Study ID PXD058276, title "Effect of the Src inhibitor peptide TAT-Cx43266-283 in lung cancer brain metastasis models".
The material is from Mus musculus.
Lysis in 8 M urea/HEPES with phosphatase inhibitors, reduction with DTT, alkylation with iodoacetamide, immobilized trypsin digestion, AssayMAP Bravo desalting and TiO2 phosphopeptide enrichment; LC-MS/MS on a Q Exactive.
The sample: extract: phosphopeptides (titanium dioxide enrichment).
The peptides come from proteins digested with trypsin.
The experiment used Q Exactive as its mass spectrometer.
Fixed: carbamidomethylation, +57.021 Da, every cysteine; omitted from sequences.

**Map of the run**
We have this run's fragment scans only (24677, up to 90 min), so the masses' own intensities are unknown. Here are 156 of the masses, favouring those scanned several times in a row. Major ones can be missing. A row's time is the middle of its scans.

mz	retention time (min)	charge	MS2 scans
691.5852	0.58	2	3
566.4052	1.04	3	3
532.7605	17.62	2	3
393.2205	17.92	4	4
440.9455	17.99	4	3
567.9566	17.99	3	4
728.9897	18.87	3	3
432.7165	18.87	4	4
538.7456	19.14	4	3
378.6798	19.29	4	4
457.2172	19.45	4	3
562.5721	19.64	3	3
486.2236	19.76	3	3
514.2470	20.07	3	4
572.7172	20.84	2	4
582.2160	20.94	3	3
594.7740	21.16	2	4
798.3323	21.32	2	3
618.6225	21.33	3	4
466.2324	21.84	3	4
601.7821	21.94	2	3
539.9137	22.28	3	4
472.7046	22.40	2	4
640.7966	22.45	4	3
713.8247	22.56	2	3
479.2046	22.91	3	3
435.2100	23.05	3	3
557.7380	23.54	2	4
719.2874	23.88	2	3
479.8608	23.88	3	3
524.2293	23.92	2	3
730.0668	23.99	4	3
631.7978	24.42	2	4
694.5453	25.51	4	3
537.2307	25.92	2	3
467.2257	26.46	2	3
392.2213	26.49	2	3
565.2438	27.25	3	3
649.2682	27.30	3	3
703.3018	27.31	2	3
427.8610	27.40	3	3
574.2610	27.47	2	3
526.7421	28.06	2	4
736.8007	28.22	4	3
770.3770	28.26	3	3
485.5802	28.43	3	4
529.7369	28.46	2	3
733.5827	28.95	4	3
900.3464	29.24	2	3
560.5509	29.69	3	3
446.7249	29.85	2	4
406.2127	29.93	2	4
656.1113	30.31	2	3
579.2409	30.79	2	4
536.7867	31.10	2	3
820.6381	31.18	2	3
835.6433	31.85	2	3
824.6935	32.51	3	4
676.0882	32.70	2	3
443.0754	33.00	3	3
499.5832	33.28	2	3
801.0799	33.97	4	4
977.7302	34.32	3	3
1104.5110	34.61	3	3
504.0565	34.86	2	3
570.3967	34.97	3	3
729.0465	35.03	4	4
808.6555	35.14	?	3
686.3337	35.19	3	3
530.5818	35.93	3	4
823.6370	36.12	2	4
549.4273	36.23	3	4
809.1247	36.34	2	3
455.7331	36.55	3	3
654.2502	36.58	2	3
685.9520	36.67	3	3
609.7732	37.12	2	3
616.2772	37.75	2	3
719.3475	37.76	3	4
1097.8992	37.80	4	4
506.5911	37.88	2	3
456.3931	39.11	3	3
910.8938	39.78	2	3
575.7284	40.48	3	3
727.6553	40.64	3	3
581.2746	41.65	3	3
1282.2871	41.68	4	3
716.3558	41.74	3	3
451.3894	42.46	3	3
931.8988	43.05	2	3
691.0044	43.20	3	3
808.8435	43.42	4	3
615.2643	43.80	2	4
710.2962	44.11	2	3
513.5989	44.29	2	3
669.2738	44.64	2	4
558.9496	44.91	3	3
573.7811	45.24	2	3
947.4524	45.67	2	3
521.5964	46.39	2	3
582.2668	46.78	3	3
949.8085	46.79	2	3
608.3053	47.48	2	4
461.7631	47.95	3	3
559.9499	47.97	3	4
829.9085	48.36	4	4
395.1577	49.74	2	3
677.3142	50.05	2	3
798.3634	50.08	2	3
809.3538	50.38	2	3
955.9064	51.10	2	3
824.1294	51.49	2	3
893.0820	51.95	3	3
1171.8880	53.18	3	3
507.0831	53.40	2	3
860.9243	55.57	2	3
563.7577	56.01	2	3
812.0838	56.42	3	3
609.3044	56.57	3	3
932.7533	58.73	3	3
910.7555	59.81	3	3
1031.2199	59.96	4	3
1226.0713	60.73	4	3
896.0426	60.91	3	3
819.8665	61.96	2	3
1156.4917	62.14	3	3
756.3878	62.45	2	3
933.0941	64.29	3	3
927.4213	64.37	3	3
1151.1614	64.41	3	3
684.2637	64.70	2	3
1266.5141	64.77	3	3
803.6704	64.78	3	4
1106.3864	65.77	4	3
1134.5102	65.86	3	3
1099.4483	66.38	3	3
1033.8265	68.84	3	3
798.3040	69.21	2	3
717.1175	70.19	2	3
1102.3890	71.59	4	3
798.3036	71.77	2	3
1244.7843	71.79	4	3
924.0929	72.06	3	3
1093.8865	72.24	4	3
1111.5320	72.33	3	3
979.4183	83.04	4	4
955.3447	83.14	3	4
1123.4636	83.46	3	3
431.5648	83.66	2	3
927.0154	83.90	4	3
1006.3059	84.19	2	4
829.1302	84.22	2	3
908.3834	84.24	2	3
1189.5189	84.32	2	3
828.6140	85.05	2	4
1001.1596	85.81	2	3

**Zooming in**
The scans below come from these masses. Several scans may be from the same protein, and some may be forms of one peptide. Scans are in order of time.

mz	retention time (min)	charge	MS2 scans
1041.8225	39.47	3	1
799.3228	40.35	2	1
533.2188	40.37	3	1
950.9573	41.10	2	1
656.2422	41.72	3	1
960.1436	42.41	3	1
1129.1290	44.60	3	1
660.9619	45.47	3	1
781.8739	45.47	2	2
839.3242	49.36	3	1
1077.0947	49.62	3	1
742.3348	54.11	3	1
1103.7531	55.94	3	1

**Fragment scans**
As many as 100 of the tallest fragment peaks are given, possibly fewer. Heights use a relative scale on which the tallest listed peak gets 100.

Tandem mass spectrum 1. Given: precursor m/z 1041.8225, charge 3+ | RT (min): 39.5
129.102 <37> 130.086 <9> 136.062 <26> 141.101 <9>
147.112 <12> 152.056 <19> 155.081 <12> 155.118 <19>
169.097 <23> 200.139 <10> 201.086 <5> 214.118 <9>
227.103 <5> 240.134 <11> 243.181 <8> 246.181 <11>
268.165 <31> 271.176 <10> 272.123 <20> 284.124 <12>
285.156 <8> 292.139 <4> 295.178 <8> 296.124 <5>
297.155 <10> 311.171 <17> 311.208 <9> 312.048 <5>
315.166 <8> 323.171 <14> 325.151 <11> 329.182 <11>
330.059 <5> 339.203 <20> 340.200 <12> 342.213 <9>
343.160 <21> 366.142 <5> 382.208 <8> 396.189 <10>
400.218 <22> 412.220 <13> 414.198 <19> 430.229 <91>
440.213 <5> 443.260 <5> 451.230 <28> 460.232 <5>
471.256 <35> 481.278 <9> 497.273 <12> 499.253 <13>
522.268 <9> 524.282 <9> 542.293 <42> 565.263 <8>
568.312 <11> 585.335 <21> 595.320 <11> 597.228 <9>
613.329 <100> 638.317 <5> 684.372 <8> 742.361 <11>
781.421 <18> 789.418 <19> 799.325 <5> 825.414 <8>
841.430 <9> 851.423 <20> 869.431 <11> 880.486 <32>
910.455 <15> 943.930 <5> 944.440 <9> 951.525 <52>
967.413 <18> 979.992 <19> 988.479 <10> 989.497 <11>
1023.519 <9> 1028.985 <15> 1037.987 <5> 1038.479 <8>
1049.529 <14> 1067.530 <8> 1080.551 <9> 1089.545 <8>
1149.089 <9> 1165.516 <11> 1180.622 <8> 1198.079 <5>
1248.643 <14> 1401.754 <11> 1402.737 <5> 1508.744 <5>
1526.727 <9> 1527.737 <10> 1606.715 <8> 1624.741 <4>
Peptide: KAEAAAAPAVAPGPAQPGHVS[Phospho]PTPATTS[Phospho]PGEK [high]
Ions assigned:
147.112	y1
430.229	y4
597.228	y5
799.325	y7
967.413	y9
1165.516	y11
200.139	b2
329.182	b3
400.218	b4
471.256	b5
542.293	b6
613.329	b7
781.421	b9
880.486	b10
951.525	b11
1401.754	b16
129.102	y1-H2O
130.086	y1-NH3
315.166	y3-H2O
412.220	y4-H2O
499.253	y5-H3PO4
869.431	y9-H3PO4
1067.530	y11-H3PO4
1624.741	y16-H3PO4
1037.987	y21-H3PO4^2
311.171	b3-H2O
382.208	b4-H2O
524.282	b6-H2O
595.320	b7-H2O
443.260	a5
585.335	a7
141.101	int. AP-CO
155.081	int. PG
169.097	int. AP
201.086	int. AE
214.118	int. AAA
240.134	int. AAP
268.165	int. PAV
272.123	int. AEA
284.124	int. PGE
285.156	int. AAAA
292.139	int. PGH
297.155	int. PAQ
323.171	int. APGP
339.203	int. APAV
343.160	int. AEAA
451.230	int. PGPAQ
1038.479	y21-H3PO4^2 isotope

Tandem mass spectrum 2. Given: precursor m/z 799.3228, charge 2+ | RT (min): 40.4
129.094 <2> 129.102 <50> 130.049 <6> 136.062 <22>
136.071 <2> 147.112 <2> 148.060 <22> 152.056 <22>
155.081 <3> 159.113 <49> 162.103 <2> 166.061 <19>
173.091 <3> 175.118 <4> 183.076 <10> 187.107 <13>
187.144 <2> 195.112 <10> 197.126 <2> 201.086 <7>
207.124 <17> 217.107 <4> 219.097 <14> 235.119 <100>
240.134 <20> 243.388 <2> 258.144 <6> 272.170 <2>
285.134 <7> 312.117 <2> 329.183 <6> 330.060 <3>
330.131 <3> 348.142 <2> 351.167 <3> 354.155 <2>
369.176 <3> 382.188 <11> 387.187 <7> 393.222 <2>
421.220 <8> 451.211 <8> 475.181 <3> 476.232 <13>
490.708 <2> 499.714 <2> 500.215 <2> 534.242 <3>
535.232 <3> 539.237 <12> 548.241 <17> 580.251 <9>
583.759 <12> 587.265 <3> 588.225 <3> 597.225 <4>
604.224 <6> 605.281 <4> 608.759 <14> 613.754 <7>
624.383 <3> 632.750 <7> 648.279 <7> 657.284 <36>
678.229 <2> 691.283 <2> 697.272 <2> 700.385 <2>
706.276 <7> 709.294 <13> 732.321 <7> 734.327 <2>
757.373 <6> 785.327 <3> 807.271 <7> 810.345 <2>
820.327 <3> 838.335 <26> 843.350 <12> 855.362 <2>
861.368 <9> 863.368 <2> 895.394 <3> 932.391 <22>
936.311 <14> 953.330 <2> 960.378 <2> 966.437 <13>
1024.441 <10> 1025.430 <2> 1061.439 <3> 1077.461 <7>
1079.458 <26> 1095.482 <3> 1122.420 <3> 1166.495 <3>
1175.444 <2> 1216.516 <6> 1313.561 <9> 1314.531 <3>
Peptide: SVPHFS[Phospho]EEEKEAE [high]
Ions assigned:
148.060	y1
219.097	y2
348.142	y3
476.232	y4
605.281	y5
734.327	y6
863.368	y7
706.276	y11^2
187.107	b2
421.220	b4
1122.420	b9
130.049	y1-H2O
201.086	y2-H2O
330.131	y3-H2O
587.265	y5-H2O
932.391	y8-H3PO4
1079.458	y9-H3PO4
1216.516	y10-H3PO4
608.759	y10-H3PO4^2
1313.561	y11-H3PO4
657.284	y11-H3PO4^2
697.272	y11-H2O^2
895.394	b8-H3PO4
1024.441	b9-H3PO4
159.113	a2
329.183	int. KEA
369.176	int. EEK-H2O
382.188	int. PHF
387.187	int. EEK
678.229	int. PHFS[Phospho]E
807.271	int. PHFS[Phospho]EE

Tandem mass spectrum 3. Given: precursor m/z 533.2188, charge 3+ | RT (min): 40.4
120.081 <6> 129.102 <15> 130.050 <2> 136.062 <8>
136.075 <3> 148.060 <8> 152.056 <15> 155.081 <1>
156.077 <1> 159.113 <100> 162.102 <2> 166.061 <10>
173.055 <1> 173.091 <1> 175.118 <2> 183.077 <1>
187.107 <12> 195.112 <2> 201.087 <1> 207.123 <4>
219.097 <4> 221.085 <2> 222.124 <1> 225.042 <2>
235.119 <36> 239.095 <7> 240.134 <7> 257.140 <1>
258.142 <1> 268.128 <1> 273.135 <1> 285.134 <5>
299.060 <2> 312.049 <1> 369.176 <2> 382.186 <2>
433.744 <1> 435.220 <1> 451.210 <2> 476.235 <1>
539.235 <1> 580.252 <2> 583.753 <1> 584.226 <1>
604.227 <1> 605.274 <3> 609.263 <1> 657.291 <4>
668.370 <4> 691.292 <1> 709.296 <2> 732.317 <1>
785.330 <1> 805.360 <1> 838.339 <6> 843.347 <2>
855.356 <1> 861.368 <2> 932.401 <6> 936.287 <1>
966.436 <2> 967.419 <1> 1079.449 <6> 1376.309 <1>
The same neutral mass as scan 2, at another charge and at about the same time. The peaks in common include scan 2's b2, y1, y2, y4 and y5.
Peptide: SVPHFS[Phospho]EEEKEAE [high]
Ions assigned:
148.060	y1
219.097	y2
476.235	y4
605.274	y5
187.107	b2
130.050	y1-H2O
201.087	y2-H2O
1079.449	y9-H3PO4
159.113	a2
207.123	int. PH-CO
235.119	int. PH
257.140	int. HF-CO
285.134	int. HF
382.186	int. PHF
120.081	F immonium

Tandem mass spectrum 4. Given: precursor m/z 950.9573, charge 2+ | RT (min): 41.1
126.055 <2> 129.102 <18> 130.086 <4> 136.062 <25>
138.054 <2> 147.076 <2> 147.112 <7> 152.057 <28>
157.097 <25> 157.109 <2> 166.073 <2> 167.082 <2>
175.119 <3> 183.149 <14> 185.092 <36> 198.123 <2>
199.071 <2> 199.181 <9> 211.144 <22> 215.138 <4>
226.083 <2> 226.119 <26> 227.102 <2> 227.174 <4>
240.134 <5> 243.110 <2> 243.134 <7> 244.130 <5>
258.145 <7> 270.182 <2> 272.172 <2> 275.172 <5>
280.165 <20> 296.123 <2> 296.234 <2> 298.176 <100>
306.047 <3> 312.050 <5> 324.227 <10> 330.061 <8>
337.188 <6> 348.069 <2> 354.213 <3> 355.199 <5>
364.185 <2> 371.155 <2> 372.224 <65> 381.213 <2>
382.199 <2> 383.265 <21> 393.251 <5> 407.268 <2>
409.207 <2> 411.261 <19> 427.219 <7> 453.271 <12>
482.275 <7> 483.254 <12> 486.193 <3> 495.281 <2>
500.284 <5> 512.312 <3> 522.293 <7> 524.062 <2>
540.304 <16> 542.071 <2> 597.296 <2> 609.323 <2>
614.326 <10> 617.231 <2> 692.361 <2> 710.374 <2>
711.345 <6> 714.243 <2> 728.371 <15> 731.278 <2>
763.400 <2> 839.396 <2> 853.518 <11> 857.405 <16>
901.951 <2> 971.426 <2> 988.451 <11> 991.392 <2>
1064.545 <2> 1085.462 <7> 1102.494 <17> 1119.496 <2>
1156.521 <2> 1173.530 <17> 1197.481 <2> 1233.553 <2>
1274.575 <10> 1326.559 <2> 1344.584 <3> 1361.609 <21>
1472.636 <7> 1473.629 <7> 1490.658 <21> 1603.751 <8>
Peptide: SPLIESTANMENNQPQK [high]
Ions assigned:
147.112	y1
275.172	y2
372.224	y3
500.284	y4
614.326	y5
857.405	y7
988.451	y8
1102.494	y9
1274.575	y11
1361.609	y12
1490.658	y13
1603.751	y14
185.092	b2
298.176	b3
411.261	b4
540.304	b5
728.371	b7
1173.530	b11
129.102	y1-H2O
130.086	y1-NH3
258.145	y2-NH3
354.213	y3-H2O
355.199	y3-NH3
482.275	y4-H2O
483.254	y4-NH3
597.296	y5-NH3
711.345	y6-NH3
839.396	y7-H2O
971.426	y8-NH3
1085.462	y9-NH3
1344.584	y12-NH3
1472.636	y13-H2O
1473.629	y13-NH3
167.082	b2-H2O
280.165	b3-H2O
393.251	b4-H2O
522.293	b5-H2O
609.323	b6-H2O
710.374	b7-H2O
1156.521	b11-NH3
157.097	a2
270.182	a3
383.265	a4
183.149	int. PL-CO
198.123	int. QP-CO
199.181	int. LI-CO
211.144	int. PL
215.138	int. IE-CO
226.119	int. QP
227.174	int. LI
243.110	int. NQ
243.134	int. IE
324.227	int. PLI
453.271	int. PLIE
486.193	int. ENNQ

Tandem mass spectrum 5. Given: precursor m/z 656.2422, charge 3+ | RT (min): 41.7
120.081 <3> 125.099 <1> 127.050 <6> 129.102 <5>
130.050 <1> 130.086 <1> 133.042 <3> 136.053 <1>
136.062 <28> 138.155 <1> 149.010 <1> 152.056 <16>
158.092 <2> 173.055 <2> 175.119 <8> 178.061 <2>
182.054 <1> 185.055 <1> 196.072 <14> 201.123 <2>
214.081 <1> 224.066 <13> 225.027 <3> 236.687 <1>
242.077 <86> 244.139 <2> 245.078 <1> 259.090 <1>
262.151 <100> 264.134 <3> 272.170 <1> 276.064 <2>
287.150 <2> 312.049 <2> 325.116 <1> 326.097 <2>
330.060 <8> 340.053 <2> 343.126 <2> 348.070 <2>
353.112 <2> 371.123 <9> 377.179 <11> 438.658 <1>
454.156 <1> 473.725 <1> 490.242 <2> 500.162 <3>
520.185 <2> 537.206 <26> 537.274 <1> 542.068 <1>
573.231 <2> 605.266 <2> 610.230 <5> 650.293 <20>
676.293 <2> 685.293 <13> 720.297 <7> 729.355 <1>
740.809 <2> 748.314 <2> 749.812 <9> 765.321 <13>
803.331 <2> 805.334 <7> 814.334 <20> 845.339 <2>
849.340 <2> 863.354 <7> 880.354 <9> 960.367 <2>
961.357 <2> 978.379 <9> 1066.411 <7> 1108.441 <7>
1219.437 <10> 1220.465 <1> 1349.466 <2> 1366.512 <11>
Peptide: S[Phospho]GDEEFRGEDDLCDSR [high]
Ions assigned:
175.119	y1
262.151	y2
377.179	y3
537.206	y4
650.293	y5
765.321	y6
880.354	y7
1066.411	y9
685.293	y11^2
749.812	y12^2
814.334	y13^2
225.027	b2
340.053	b3
158.092	y1-NH3
244.139	y2-H2O
520.185	y4-NH3
676.293	y11-H2O^2
740.809	y12-H2O^2
805.334	y13-H2O^2
127.050	b2-H3PO4
242.077	b3-H3PO4
371.123	b4-H3PO4
500.162	b5-H3PO4
803.331	b7-H3PO4
1219.437	b11-H3PO4
610.230	b11-H3PO4^2
173.055	int. GD
245.078	int. DE
259.090	int. EE
276.064	int. CD
490.242	int. EFRG
120.081	F immonium
133.042	C(cam) immonium

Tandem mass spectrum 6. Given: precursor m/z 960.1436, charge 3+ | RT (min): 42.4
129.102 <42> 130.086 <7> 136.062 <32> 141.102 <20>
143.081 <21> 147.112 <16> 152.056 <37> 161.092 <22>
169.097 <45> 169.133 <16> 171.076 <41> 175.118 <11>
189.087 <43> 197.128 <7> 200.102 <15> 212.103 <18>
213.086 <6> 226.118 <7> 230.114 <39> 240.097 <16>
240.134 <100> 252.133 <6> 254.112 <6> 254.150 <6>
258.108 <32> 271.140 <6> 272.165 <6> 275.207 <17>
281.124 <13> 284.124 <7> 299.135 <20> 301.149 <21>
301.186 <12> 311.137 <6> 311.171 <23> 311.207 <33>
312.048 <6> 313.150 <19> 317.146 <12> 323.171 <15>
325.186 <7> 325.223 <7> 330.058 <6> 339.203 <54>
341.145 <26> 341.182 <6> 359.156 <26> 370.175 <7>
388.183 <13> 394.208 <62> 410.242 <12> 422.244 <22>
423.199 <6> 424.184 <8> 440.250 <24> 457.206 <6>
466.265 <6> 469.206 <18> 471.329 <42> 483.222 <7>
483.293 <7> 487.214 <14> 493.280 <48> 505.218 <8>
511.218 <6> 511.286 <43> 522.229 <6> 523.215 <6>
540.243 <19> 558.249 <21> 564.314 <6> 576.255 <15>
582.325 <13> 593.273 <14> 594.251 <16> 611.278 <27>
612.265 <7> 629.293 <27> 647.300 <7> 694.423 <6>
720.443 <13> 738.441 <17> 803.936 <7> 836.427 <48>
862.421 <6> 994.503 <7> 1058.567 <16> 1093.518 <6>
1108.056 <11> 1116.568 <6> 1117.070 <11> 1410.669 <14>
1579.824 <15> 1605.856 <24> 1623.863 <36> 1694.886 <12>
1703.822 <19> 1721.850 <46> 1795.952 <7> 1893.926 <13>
Peptide: TSSTQAAPAAVTAPTLSSNQGTPTS[Phospho]PVKK [fairly high]
Ions assigned:
147.112	y1
275.207	y2
471.329	y4
836.427	y7
994.503	y9
1410.669	y13
1721.850	y16
1893.926	y18
1116.568	y22^2
189.087	b2
505.218	b5
576.255	b6
647.300	b7
129.102	y1-H2O
130.086	y1-NH3
738.441	y7-H3PO4
1623.863	y16-H3PO4
1703.822	y16-H2O
1694.886	y17-H3PO4
1795.952	y18-H3PO4
1108.056	y22-NH3^2
171.076	b2-H2O
258.108	b3-H2O
359.156	b4-H2O
487.214	b5-H2O
558.249	b6-H2O
629.293	b7-H2O
161.092	a2
240.134	int. AAP
271.140	int. QAA
299.135	int. STQ-H2O
301.149	int. TQA
311.171	int. AAPA
317.146	int. STQ
325.223	int. PVK
339.203	int. PAAV
388.183	int. STQA
440.250	int. PAAVT
511.286	int. PAAVTA
1117.070	y22^2 isotope

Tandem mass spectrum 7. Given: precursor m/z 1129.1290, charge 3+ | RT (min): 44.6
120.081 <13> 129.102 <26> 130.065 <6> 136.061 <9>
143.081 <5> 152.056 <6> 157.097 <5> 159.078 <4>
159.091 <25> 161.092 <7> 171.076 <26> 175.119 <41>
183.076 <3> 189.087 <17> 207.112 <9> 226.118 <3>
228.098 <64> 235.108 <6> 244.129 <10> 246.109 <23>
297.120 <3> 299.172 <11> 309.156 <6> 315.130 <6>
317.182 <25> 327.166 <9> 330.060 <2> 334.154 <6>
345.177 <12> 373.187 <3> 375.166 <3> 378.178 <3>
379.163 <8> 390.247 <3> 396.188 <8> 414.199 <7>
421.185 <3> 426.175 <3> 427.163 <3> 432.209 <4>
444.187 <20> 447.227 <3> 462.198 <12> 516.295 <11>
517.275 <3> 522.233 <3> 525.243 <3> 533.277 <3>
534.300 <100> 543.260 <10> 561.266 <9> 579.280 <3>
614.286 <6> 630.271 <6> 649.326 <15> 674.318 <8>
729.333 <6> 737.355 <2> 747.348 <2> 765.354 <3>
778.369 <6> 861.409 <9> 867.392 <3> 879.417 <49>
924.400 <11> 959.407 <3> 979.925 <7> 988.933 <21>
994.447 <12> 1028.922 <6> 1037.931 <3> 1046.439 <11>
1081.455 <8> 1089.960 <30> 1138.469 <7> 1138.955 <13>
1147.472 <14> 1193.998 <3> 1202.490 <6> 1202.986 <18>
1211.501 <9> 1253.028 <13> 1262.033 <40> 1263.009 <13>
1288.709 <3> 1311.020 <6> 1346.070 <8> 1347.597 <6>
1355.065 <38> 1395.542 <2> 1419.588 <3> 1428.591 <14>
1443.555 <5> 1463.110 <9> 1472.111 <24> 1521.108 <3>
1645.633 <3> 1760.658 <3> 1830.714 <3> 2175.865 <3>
Peptide: STGVSFWTQDSDENEQERQS[Phospho]DTEDGSSKR [high]
Ions assigned:
175.119	y1
390.247	y3
534.300	y5
649.326	y6
778.369	y7
879.417	y8
1138.955	y19^2
1311.020	y22^2
1521.108	y25^2
189.087	b2
246.109	b3
345.177	b4
432.209	b5
579.280	b6
765.354	b7
517.275	y5-NH3
861.409	y8-H2O
674.318	y12-H3PO4^2
867.392	y15-H3PO4^2
988.933	y17-H3PO4^2
1028.922	y17-H2O^2
1046.439	y18-H3PO4^2
1089.960	y19-H3PO4^2
1211.501	y21-H3PO4^2
1262.033	y22-H3PO4^2
1355.065	y23-H3PO4^2
1395.542	y23-NH3^2
1472.111	y25-H3PO4^2
171.076	b2-H2O
228.098	b3-H2O
327.166	b4-H2O
414.199	b5-H2O
561.266	b6-H2O
747.348	b7-H2O
161.092	a2
317.182	a4
129.102	int. GV-CO
157.097	int. GV
159.078	int. TG
207.112	int. SF-CO
226.118	int. GVS-H2O
235.108	int. SF
244.129	int. GVS
334.154	int. FW
421.185	int. SFW
522.233	int. SFWT
120.081	F immonium
159.091	W immonium

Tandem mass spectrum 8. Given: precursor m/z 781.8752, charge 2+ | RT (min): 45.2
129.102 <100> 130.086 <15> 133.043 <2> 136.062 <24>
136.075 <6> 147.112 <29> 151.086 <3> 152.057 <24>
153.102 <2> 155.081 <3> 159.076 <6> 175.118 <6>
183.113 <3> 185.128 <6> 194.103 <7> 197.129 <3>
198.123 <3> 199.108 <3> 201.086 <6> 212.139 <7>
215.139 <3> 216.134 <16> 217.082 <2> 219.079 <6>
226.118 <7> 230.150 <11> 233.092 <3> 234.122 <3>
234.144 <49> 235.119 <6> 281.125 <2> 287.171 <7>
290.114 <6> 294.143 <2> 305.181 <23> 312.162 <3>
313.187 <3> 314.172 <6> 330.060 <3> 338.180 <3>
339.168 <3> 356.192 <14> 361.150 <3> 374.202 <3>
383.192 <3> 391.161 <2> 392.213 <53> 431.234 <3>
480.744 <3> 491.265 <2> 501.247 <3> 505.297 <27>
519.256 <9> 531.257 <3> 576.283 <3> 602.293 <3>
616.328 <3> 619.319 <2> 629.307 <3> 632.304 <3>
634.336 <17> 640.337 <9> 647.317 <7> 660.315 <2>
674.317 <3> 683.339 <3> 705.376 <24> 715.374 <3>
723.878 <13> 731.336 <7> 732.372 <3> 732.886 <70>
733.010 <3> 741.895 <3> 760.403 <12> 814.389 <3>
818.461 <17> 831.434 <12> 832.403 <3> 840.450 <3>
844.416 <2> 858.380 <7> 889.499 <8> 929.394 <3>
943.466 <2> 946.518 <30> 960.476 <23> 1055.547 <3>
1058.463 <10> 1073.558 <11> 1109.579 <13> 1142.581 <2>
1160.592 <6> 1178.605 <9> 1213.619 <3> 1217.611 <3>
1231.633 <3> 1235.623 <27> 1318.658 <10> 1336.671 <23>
Peptide: KTGS[Phospho]YGALAEISASK [high]
Ions assigned:
147.112	y1
234.144	y2
305.181	y3
392.213	y4
505.297	y5
634.336	y6
705.376	y7
818.461	y8
889.499	y9
946.518	y10
1109.579	y11
230.150	b2
287.171	b3
858.380	b8
1058.463	b10
129.102	y1-H2O
130.086	y1-NH3
216.134	y2-H2O
374.202	y4-H2O
616.328	y6-H2O
1178.605	y12-H3PO4
1235.623	y13-H3PO4
1336.671	y14-H3PO4
212.139	b2-H2O
356.192	b4-H3PO4
519.256	b5-H3PO4
647.317	b7-H3PO4
760.403	b8-H3PO4
831.434	b9-H3PO4
960.476	b10-H3PO4
480.744	b10-H3PO4^2
1073.558	b11-H3PO4
1160.592	b12-H3PO4
1231.633	b13-H3PO4
1318.658	b14-H3PO4
732.886	parent-H3PO4^2
159.076	int. TG
185.128	int. AL
201.086	int. AE
313.187	int. GALA
314.172	int. LAE
136.075	Y immonium

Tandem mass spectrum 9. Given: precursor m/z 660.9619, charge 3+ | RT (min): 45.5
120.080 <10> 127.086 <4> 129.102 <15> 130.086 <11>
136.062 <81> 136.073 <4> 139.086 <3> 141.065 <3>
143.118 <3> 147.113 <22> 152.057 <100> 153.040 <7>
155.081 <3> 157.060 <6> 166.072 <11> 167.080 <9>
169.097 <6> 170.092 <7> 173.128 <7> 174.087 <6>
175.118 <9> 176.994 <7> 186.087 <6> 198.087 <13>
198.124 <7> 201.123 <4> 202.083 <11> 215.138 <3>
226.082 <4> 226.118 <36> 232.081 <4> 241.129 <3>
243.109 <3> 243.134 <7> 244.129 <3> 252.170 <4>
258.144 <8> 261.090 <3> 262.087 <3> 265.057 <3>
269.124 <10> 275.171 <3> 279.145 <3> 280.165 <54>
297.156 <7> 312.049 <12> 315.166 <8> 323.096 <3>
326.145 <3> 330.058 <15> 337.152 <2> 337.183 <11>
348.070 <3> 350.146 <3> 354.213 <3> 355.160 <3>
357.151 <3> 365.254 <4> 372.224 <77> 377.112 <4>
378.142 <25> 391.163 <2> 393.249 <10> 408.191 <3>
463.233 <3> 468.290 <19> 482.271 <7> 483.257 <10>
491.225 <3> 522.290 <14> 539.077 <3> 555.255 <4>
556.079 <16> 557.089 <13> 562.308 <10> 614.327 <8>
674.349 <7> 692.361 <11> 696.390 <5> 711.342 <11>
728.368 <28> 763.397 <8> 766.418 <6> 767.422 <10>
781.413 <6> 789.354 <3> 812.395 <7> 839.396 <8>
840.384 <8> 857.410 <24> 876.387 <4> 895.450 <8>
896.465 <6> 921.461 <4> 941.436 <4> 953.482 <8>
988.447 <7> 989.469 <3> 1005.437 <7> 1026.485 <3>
Relative to scan 4, this peptide measures about 79.96 Da heavier. Shared peaks include scan 4's y1, y2, y3, y5, y7 and y8. Moved by the same mass: scan 4's b2 to 265.057, b3 to 378.142, b4 to 491.225.
Peptide: S[Phospho]PLIESTANMENNQPQK [high]
Ions assigned:
147.113	y1
275.171	y2
372.224	y3
614.327	y5
728.368	y6
857.410	y7
988.447	y8
265.057	b2
378.142	b3
491.225	b4
129.102	y1-H2O
130.086	y1-NH3
258.144	y2-NH3
354.213	y3-H2O
482.271	y4-H2O
483.257	y4-NH3
711.342	y6-NH3
839.396	y7-H2O
840.384	y7-NH3
167.080	b2-H3PO4
280.165	b3-H3PO4
393.249	b4-H3PO4
522.290	b5-H3PO4
781.413	b8-H3PO4
895.450	b9-H3PO4
1026.485	b10-H3PO4
350.146	a3
463.233	a4
357.151	int. NNQ

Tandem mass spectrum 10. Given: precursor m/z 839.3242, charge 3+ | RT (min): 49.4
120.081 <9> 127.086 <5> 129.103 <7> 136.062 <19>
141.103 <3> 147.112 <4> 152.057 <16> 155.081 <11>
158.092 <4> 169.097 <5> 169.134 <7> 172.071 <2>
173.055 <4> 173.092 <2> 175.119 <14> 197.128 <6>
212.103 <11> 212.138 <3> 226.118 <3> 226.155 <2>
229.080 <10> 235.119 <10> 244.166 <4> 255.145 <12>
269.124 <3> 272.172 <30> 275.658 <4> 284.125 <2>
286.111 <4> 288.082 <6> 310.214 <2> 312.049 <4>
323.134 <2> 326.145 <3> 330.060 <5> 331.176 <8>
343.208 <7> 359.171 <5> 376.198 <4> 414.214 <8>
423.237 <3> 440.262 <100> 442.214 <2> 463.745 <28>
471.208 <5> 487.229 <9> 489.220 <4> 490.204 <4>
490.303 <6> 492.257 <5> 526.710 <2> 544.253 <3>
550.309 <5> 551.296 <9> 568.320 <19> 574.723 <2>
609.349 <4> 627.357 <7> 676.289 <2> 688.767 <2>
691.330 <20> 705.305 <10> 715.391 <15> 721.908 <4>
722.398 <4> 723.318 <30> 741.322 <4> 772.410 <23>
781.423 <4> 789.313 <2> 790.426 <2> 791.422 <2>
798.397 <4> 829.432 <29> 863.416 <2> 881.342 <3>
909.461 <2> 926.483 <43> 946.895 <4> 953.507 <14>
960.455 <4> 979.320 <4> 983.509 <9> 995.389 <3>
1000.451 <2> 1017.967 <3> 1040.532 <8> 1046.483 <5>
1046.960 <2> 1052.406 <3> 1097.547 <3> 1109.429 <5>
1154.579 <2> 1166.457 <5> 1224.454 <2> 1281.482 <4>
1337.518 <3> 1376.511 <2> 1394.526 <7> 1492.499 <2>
Peptide: [Acetyl]-ADGDS[Phospho]GS[Phospho]ERGGGGGGGGGPGGFQPAPR [high]
Ions assigned:
175.119	y1
272.172	y2
343.208	y3
440.262	y4
568.320	y5
715.391	y6
772.410	y7
829.432	y8
926.483	y9
463.745	y9^2
983.509	y10
492.257	y10^2
1040.532	y11
1097.547	y12
1154.579	y13
798.397	y19^2
229.080	b2
158.092	y1-NH3
255.145	y2-NH3
423.237	y4-NH3
551.296	y5-NH3
909.461	y9-NH3
979.320	b9-H3PO4
1492.499	b18-H3PO4
127.086	int. GP-CO
141.103	int. PA-CO
155.081	int. GP
169.097	int. PA
172.071	int. GGG
173.055	int. DG
212.103	int. GGP
226.118	int. QP
269.124	int. GGGP
288.082	int. DGD
359.171	int. PGGF
487.229	int. PGGFQ
120.081	F immonium

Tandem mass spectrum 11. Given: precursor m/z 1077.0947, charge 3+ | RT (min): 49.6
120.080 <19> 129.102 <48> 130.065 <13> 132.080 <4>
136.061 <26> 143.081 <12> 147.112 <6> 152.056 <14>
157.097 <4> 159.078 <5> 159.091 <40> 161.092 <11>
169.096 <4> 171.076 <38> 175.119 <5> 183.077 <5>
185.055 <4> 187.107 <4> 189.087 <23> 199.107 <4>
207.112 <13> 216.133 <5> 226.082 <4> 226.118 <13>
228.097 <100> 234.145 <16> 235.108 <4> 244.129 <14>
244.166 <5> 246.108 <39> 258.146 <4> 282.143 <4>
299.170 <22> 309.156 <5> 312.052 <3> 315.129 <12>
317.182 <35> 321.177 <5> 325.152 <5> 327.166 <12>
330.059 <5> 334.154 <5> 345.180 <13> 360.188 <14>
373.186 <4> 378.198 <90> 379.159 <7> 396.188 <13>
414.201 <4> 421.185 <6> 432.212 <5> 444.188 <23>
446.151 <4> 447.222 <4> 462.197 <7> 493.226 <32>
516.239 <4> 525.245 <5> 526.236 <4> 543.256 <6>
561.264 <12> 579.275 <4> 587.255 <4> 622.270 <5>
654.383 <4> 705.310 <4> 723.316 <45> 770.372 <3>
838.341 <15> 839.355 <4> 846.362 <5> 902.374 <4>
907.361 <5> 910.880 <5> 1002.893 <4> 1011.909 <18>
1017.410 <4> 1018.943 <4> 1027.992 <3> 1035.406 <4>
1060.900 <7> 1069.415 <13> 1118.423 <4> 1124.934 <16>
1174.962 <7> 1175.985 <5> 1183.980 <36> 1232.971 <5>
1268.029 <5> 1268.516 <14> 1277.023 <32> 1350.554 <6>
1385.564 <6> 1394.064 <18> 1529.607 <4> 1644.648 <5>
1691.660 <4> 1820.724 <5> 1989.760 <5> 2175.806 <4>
Relative to scan 7, the neutral mass is about 156.10 Da lighter. Shared peaks include that scan's b2, b3, b4, b5 and b6. Moved by the same mass: that scan's y3 to 234.145 (y2 here), y5 to 378.198 (y4 here), y6 to 493.226 (y5 here), y7 to 622.270 (y6 here), y8 to 723.316 (y7 here).
Peptide: STGVSFWTQDSDENEQERQS[Phospho]DTEDGSSK [high]
Ions assigned:
147.112	y1
234.145	y2
321.177	y3
161.092	y3^2
378.198	y4
493.226	y5
622.270	y6
723.316	y7
838.341	y8
1060.900	y18^2
1118.423	y19^2
1232.971	y21^2
189.087	b2
246.108	b3
345.180	b4
432.212	b5
579.275	b6
129.102	y1-H2O
216.133	y2-H2O
360.188	y4-H2O
705.310	y7-H2O
907.361	y9-H3PO4
846.362	y15-H3PO4^2
910.880	y16-H3PO4^2
1011.909	y18-H3PO4^2
1069.415	y19-H3PO4^2
1183.980	y21-H3PO4^2
1277.023	y22-H3PO4^2
1350.554	y23-H3PO4^2
1394.064	y24-H3PO4^2
171.076	b2-H2O
228.097	b3-H2O
327.166	b4-H2O
414.201	b5-H2O
561.264	b6-H2O
317.182	a4
157.097	int. GV
159.078	int. TG
169.096	int. VS-H2O
187.107	int. VS
207.112	int. SF-CO
226.118	int. GVS-H2O
235.108	int. SF
244.129	int. GVS
258.146	int. TGV
334.154	int. FW
421.185	int. SFW
446.151	int. QDSD
543.256	int. EQER
120.080	F immonium
159.091	W immonium

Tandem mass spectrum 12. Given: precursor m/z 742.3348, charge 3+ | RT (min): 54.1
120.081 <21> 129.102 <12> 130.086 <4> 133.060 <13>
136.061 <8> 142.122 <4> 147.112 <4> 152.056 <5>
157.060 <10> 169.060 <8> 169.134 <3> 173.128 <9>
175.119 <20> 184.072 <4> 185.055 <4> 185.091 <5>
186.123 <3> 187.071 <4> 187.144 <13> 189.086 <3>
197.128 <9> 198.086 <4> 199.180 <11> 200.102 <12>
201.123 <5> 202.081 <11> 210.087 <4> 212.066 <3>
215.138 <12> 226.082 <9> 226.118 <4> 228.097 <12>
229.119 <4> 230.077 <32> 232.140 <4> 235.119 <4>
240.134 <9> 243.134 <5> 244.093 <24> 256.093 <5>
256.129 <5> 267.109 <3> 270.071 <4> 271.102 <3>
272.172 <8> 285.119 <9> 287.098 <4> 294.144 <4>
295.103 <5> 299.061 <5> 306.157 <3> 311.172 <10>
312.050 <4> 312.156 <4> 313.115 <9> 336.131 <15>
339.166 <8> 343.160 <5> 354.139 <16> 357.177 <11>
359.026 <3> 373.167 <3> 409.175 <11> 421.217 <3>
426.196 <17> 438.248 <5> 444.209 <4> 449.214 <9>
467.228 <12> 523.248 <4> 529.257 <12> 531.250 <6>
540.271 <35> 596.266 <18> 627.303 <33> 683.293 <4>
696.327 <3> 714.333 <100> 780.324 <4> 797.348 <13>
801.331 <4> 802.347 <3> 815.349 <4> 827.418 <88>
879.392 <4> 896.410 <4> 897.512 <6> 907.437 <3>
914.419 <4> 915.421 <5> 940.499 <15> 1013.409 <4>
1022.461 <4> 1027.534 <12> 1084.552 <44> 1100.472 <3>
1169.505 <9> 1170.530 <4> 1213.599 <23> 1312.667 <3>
Peptide: SS[Phospho]AGSLESNVEGSIISSPHMR [very low]; S[Phospho]SAGSLESNVEGSIISSPHMR [very low]; SSAGSLES[Phospho]NVEGSIISSPHMR [very low]; SSAGS[Phospho]LESNVEGSIISSPHMR [very low]
The doubt is over which residue is modified.
Ions assigned, taking the likeliest candidate:
175.119	y1
306.157	y2
540.271	y4
627.303	y5
714.333	y6
827.418	y7
940.499	y8
1027.534	y9
1084.552	y10
1213.599	y11
1312.667	y12
523.248	y4-NH3
696.327	y6-H2O
157.060	b2-H3PO4
228.097	b3-H3PO4
285.119	b4-H3PO4
815.349	b9-H3PO4
914.419	b10-H3PO4
169.060	int. EG-H2O
173.128	int. SL-CO
184.072	int. SN-H2O
185.091	int. SP
187.071	int. EG
201.123	int. SL
202.081	int. SN
215.138	int. LE-CO
229.119	int. VE
235.119	int. PH
243.134	int. LE
343.160	int. NVE
444.209	int. LESN

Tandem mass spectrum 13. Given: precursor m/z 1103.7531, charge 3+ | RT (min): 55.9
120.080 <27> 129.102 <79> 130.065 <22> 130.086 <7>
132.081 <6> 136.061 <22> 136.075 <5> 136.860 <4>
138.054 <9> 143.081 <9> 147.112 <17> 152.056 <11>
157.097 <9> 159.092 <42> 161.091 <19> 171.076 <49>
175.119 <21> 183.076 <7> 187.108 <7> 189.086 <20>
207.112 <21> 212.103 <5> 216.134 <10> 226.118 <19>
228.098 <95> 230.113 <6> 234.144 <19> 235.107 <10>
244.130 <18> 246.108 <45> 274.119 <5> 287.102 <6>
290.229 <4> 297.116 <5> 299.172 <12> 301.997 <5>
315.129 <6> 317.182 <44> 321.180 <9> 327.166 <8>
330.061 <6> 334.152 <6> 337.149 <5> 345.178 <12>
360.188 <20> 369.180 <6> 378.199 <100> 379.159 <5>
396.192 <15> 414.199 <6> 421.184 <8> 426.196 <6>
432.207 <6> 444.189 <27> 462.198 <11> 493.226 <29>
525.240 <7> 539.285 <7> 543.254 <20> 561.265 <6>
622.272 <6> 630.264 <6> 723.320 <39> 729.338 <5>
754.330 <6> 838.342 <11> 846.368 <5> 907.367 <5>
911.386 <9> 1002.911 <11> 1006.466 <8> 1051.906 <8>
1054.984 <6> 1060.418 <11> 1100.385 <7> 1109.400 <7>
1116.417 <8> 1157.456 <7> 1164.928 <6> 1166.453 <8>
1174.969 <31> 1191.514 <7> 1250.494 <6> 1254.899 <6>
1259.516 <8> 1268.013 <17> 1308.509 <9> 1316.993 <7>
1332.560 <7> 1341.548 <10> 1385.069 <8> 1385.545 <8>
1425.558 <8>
Relative to scan 11, this peptide measures about 79.98 Da heavier. Shared peaks include scan 11's y2, y3, y3^2, y4, y5, y6, y7 and y8.
Peptide: STGVSFWTQDS[Phospho]DENEQERQS[Phospho]DTEDGSSK [fairly high]
Ions assigned:
147.112	y1
234.144	y2
321.180	y3
161.091	y3^2
378.199	y4
493.226	y5
622.272	y6
723.320	y7
838.342	y8
189.086	b2
246.108	b3
345.178	b4
432.207	b5
129.102	y1-H2O
130.086	y1-NH3
216.134	y2-H2O
360.188	y4-H2O
907.367	y9-H3PO4
1191.514	y11-H3PO4
846.368	y15-H3PO4^2
1051.906	y18-H3PO4^2
1109.400	y19-H3PO4^2
1316.993	y22-H3PO4^2
171.076	b2-H2O
228.098	b3-H2O
327.166	b4-H2O
414.199	b5-H2O
561.265	b6-H2O
317.182	a4
157.097	int. GV
187.108	int. VS
207.112	int. SF-CO
212.103	int. TQ-H2O
226.118	int. GVS-H2O
230.113	int. TQ
235.107	int. SF
244.130	int. GVS
334.152	int. FW
421.184	int. SFW
543.254	int. EQER
120.080	F immonium
159.092	W immonium

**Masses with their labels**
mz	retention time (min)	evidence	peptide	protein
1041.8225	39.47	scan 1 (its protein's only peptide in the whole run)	KAEAAAAPAVAPGPAQPGHVS[Phospho]PTPATTS[Phospho]PGEK	Numbl (rests on one peptide)
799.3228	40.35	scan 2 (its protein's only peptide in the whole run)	SVPHFS[Phospho]EEEKEAE	Scg5 (rests on one peptide)
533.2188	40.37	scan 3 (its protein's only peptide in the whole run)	SVPHFS[Phospho]EEEKEAE	Scg5 (rests on one peptide)
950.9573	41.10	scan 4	SPLIESTANMENNQPQK	Ppp1r12a
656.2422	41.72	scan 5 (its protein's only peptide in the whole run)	S[Phospho]GDEEFRGEDDLCDSR	Akap8 (rests on one peptide)
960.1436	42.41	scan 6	TSSTQAAPAAVTAPTLSSNQGTPTS[Phospho]PVKK	Ppp1r12a
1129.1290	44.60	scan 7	STGVSFWTQDSDENEQERQS[Phospho]DTEDGSSKR	Ppp1r12a
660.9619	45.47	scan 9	S[Phospho]PLIESTANMENNQPQK	Ppp1r12a
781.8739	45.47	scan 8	KTGS[Phospho]YGALAEISASK	Ppp1r12a
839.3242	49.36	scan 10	[Acetyl]-ADGDS[Phospho]GS[Phospho]ERGGGGGGGGGPGGFQPAPR	Purb
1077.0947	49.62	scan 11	STGVSFWTQDSDENEQERQS[Phospho]DTEDGSSK	Ppp1r12a
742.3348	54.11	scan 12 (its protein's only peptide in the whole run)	SS[Phospho]AGSLESNVEGSIISSPHMR (site uncertain)	Iqsec1 (rests on one peptide)
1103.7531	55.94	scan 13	STGVSFWTQDS[Phospho]DENEQERQS[Phospho]DTEDGSSK	Ppp1r12a

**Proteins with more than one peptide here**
- Scans 4, 6, 7, 8, 9, 11 and 13: 5 peptides of Protein phosphatase 1 regulatory subunit 12A (Ppp1r12a, Q9DBR7). These scans cover residues 299-315, 385-413, 442-456 and 851-879 of its 1029 residues.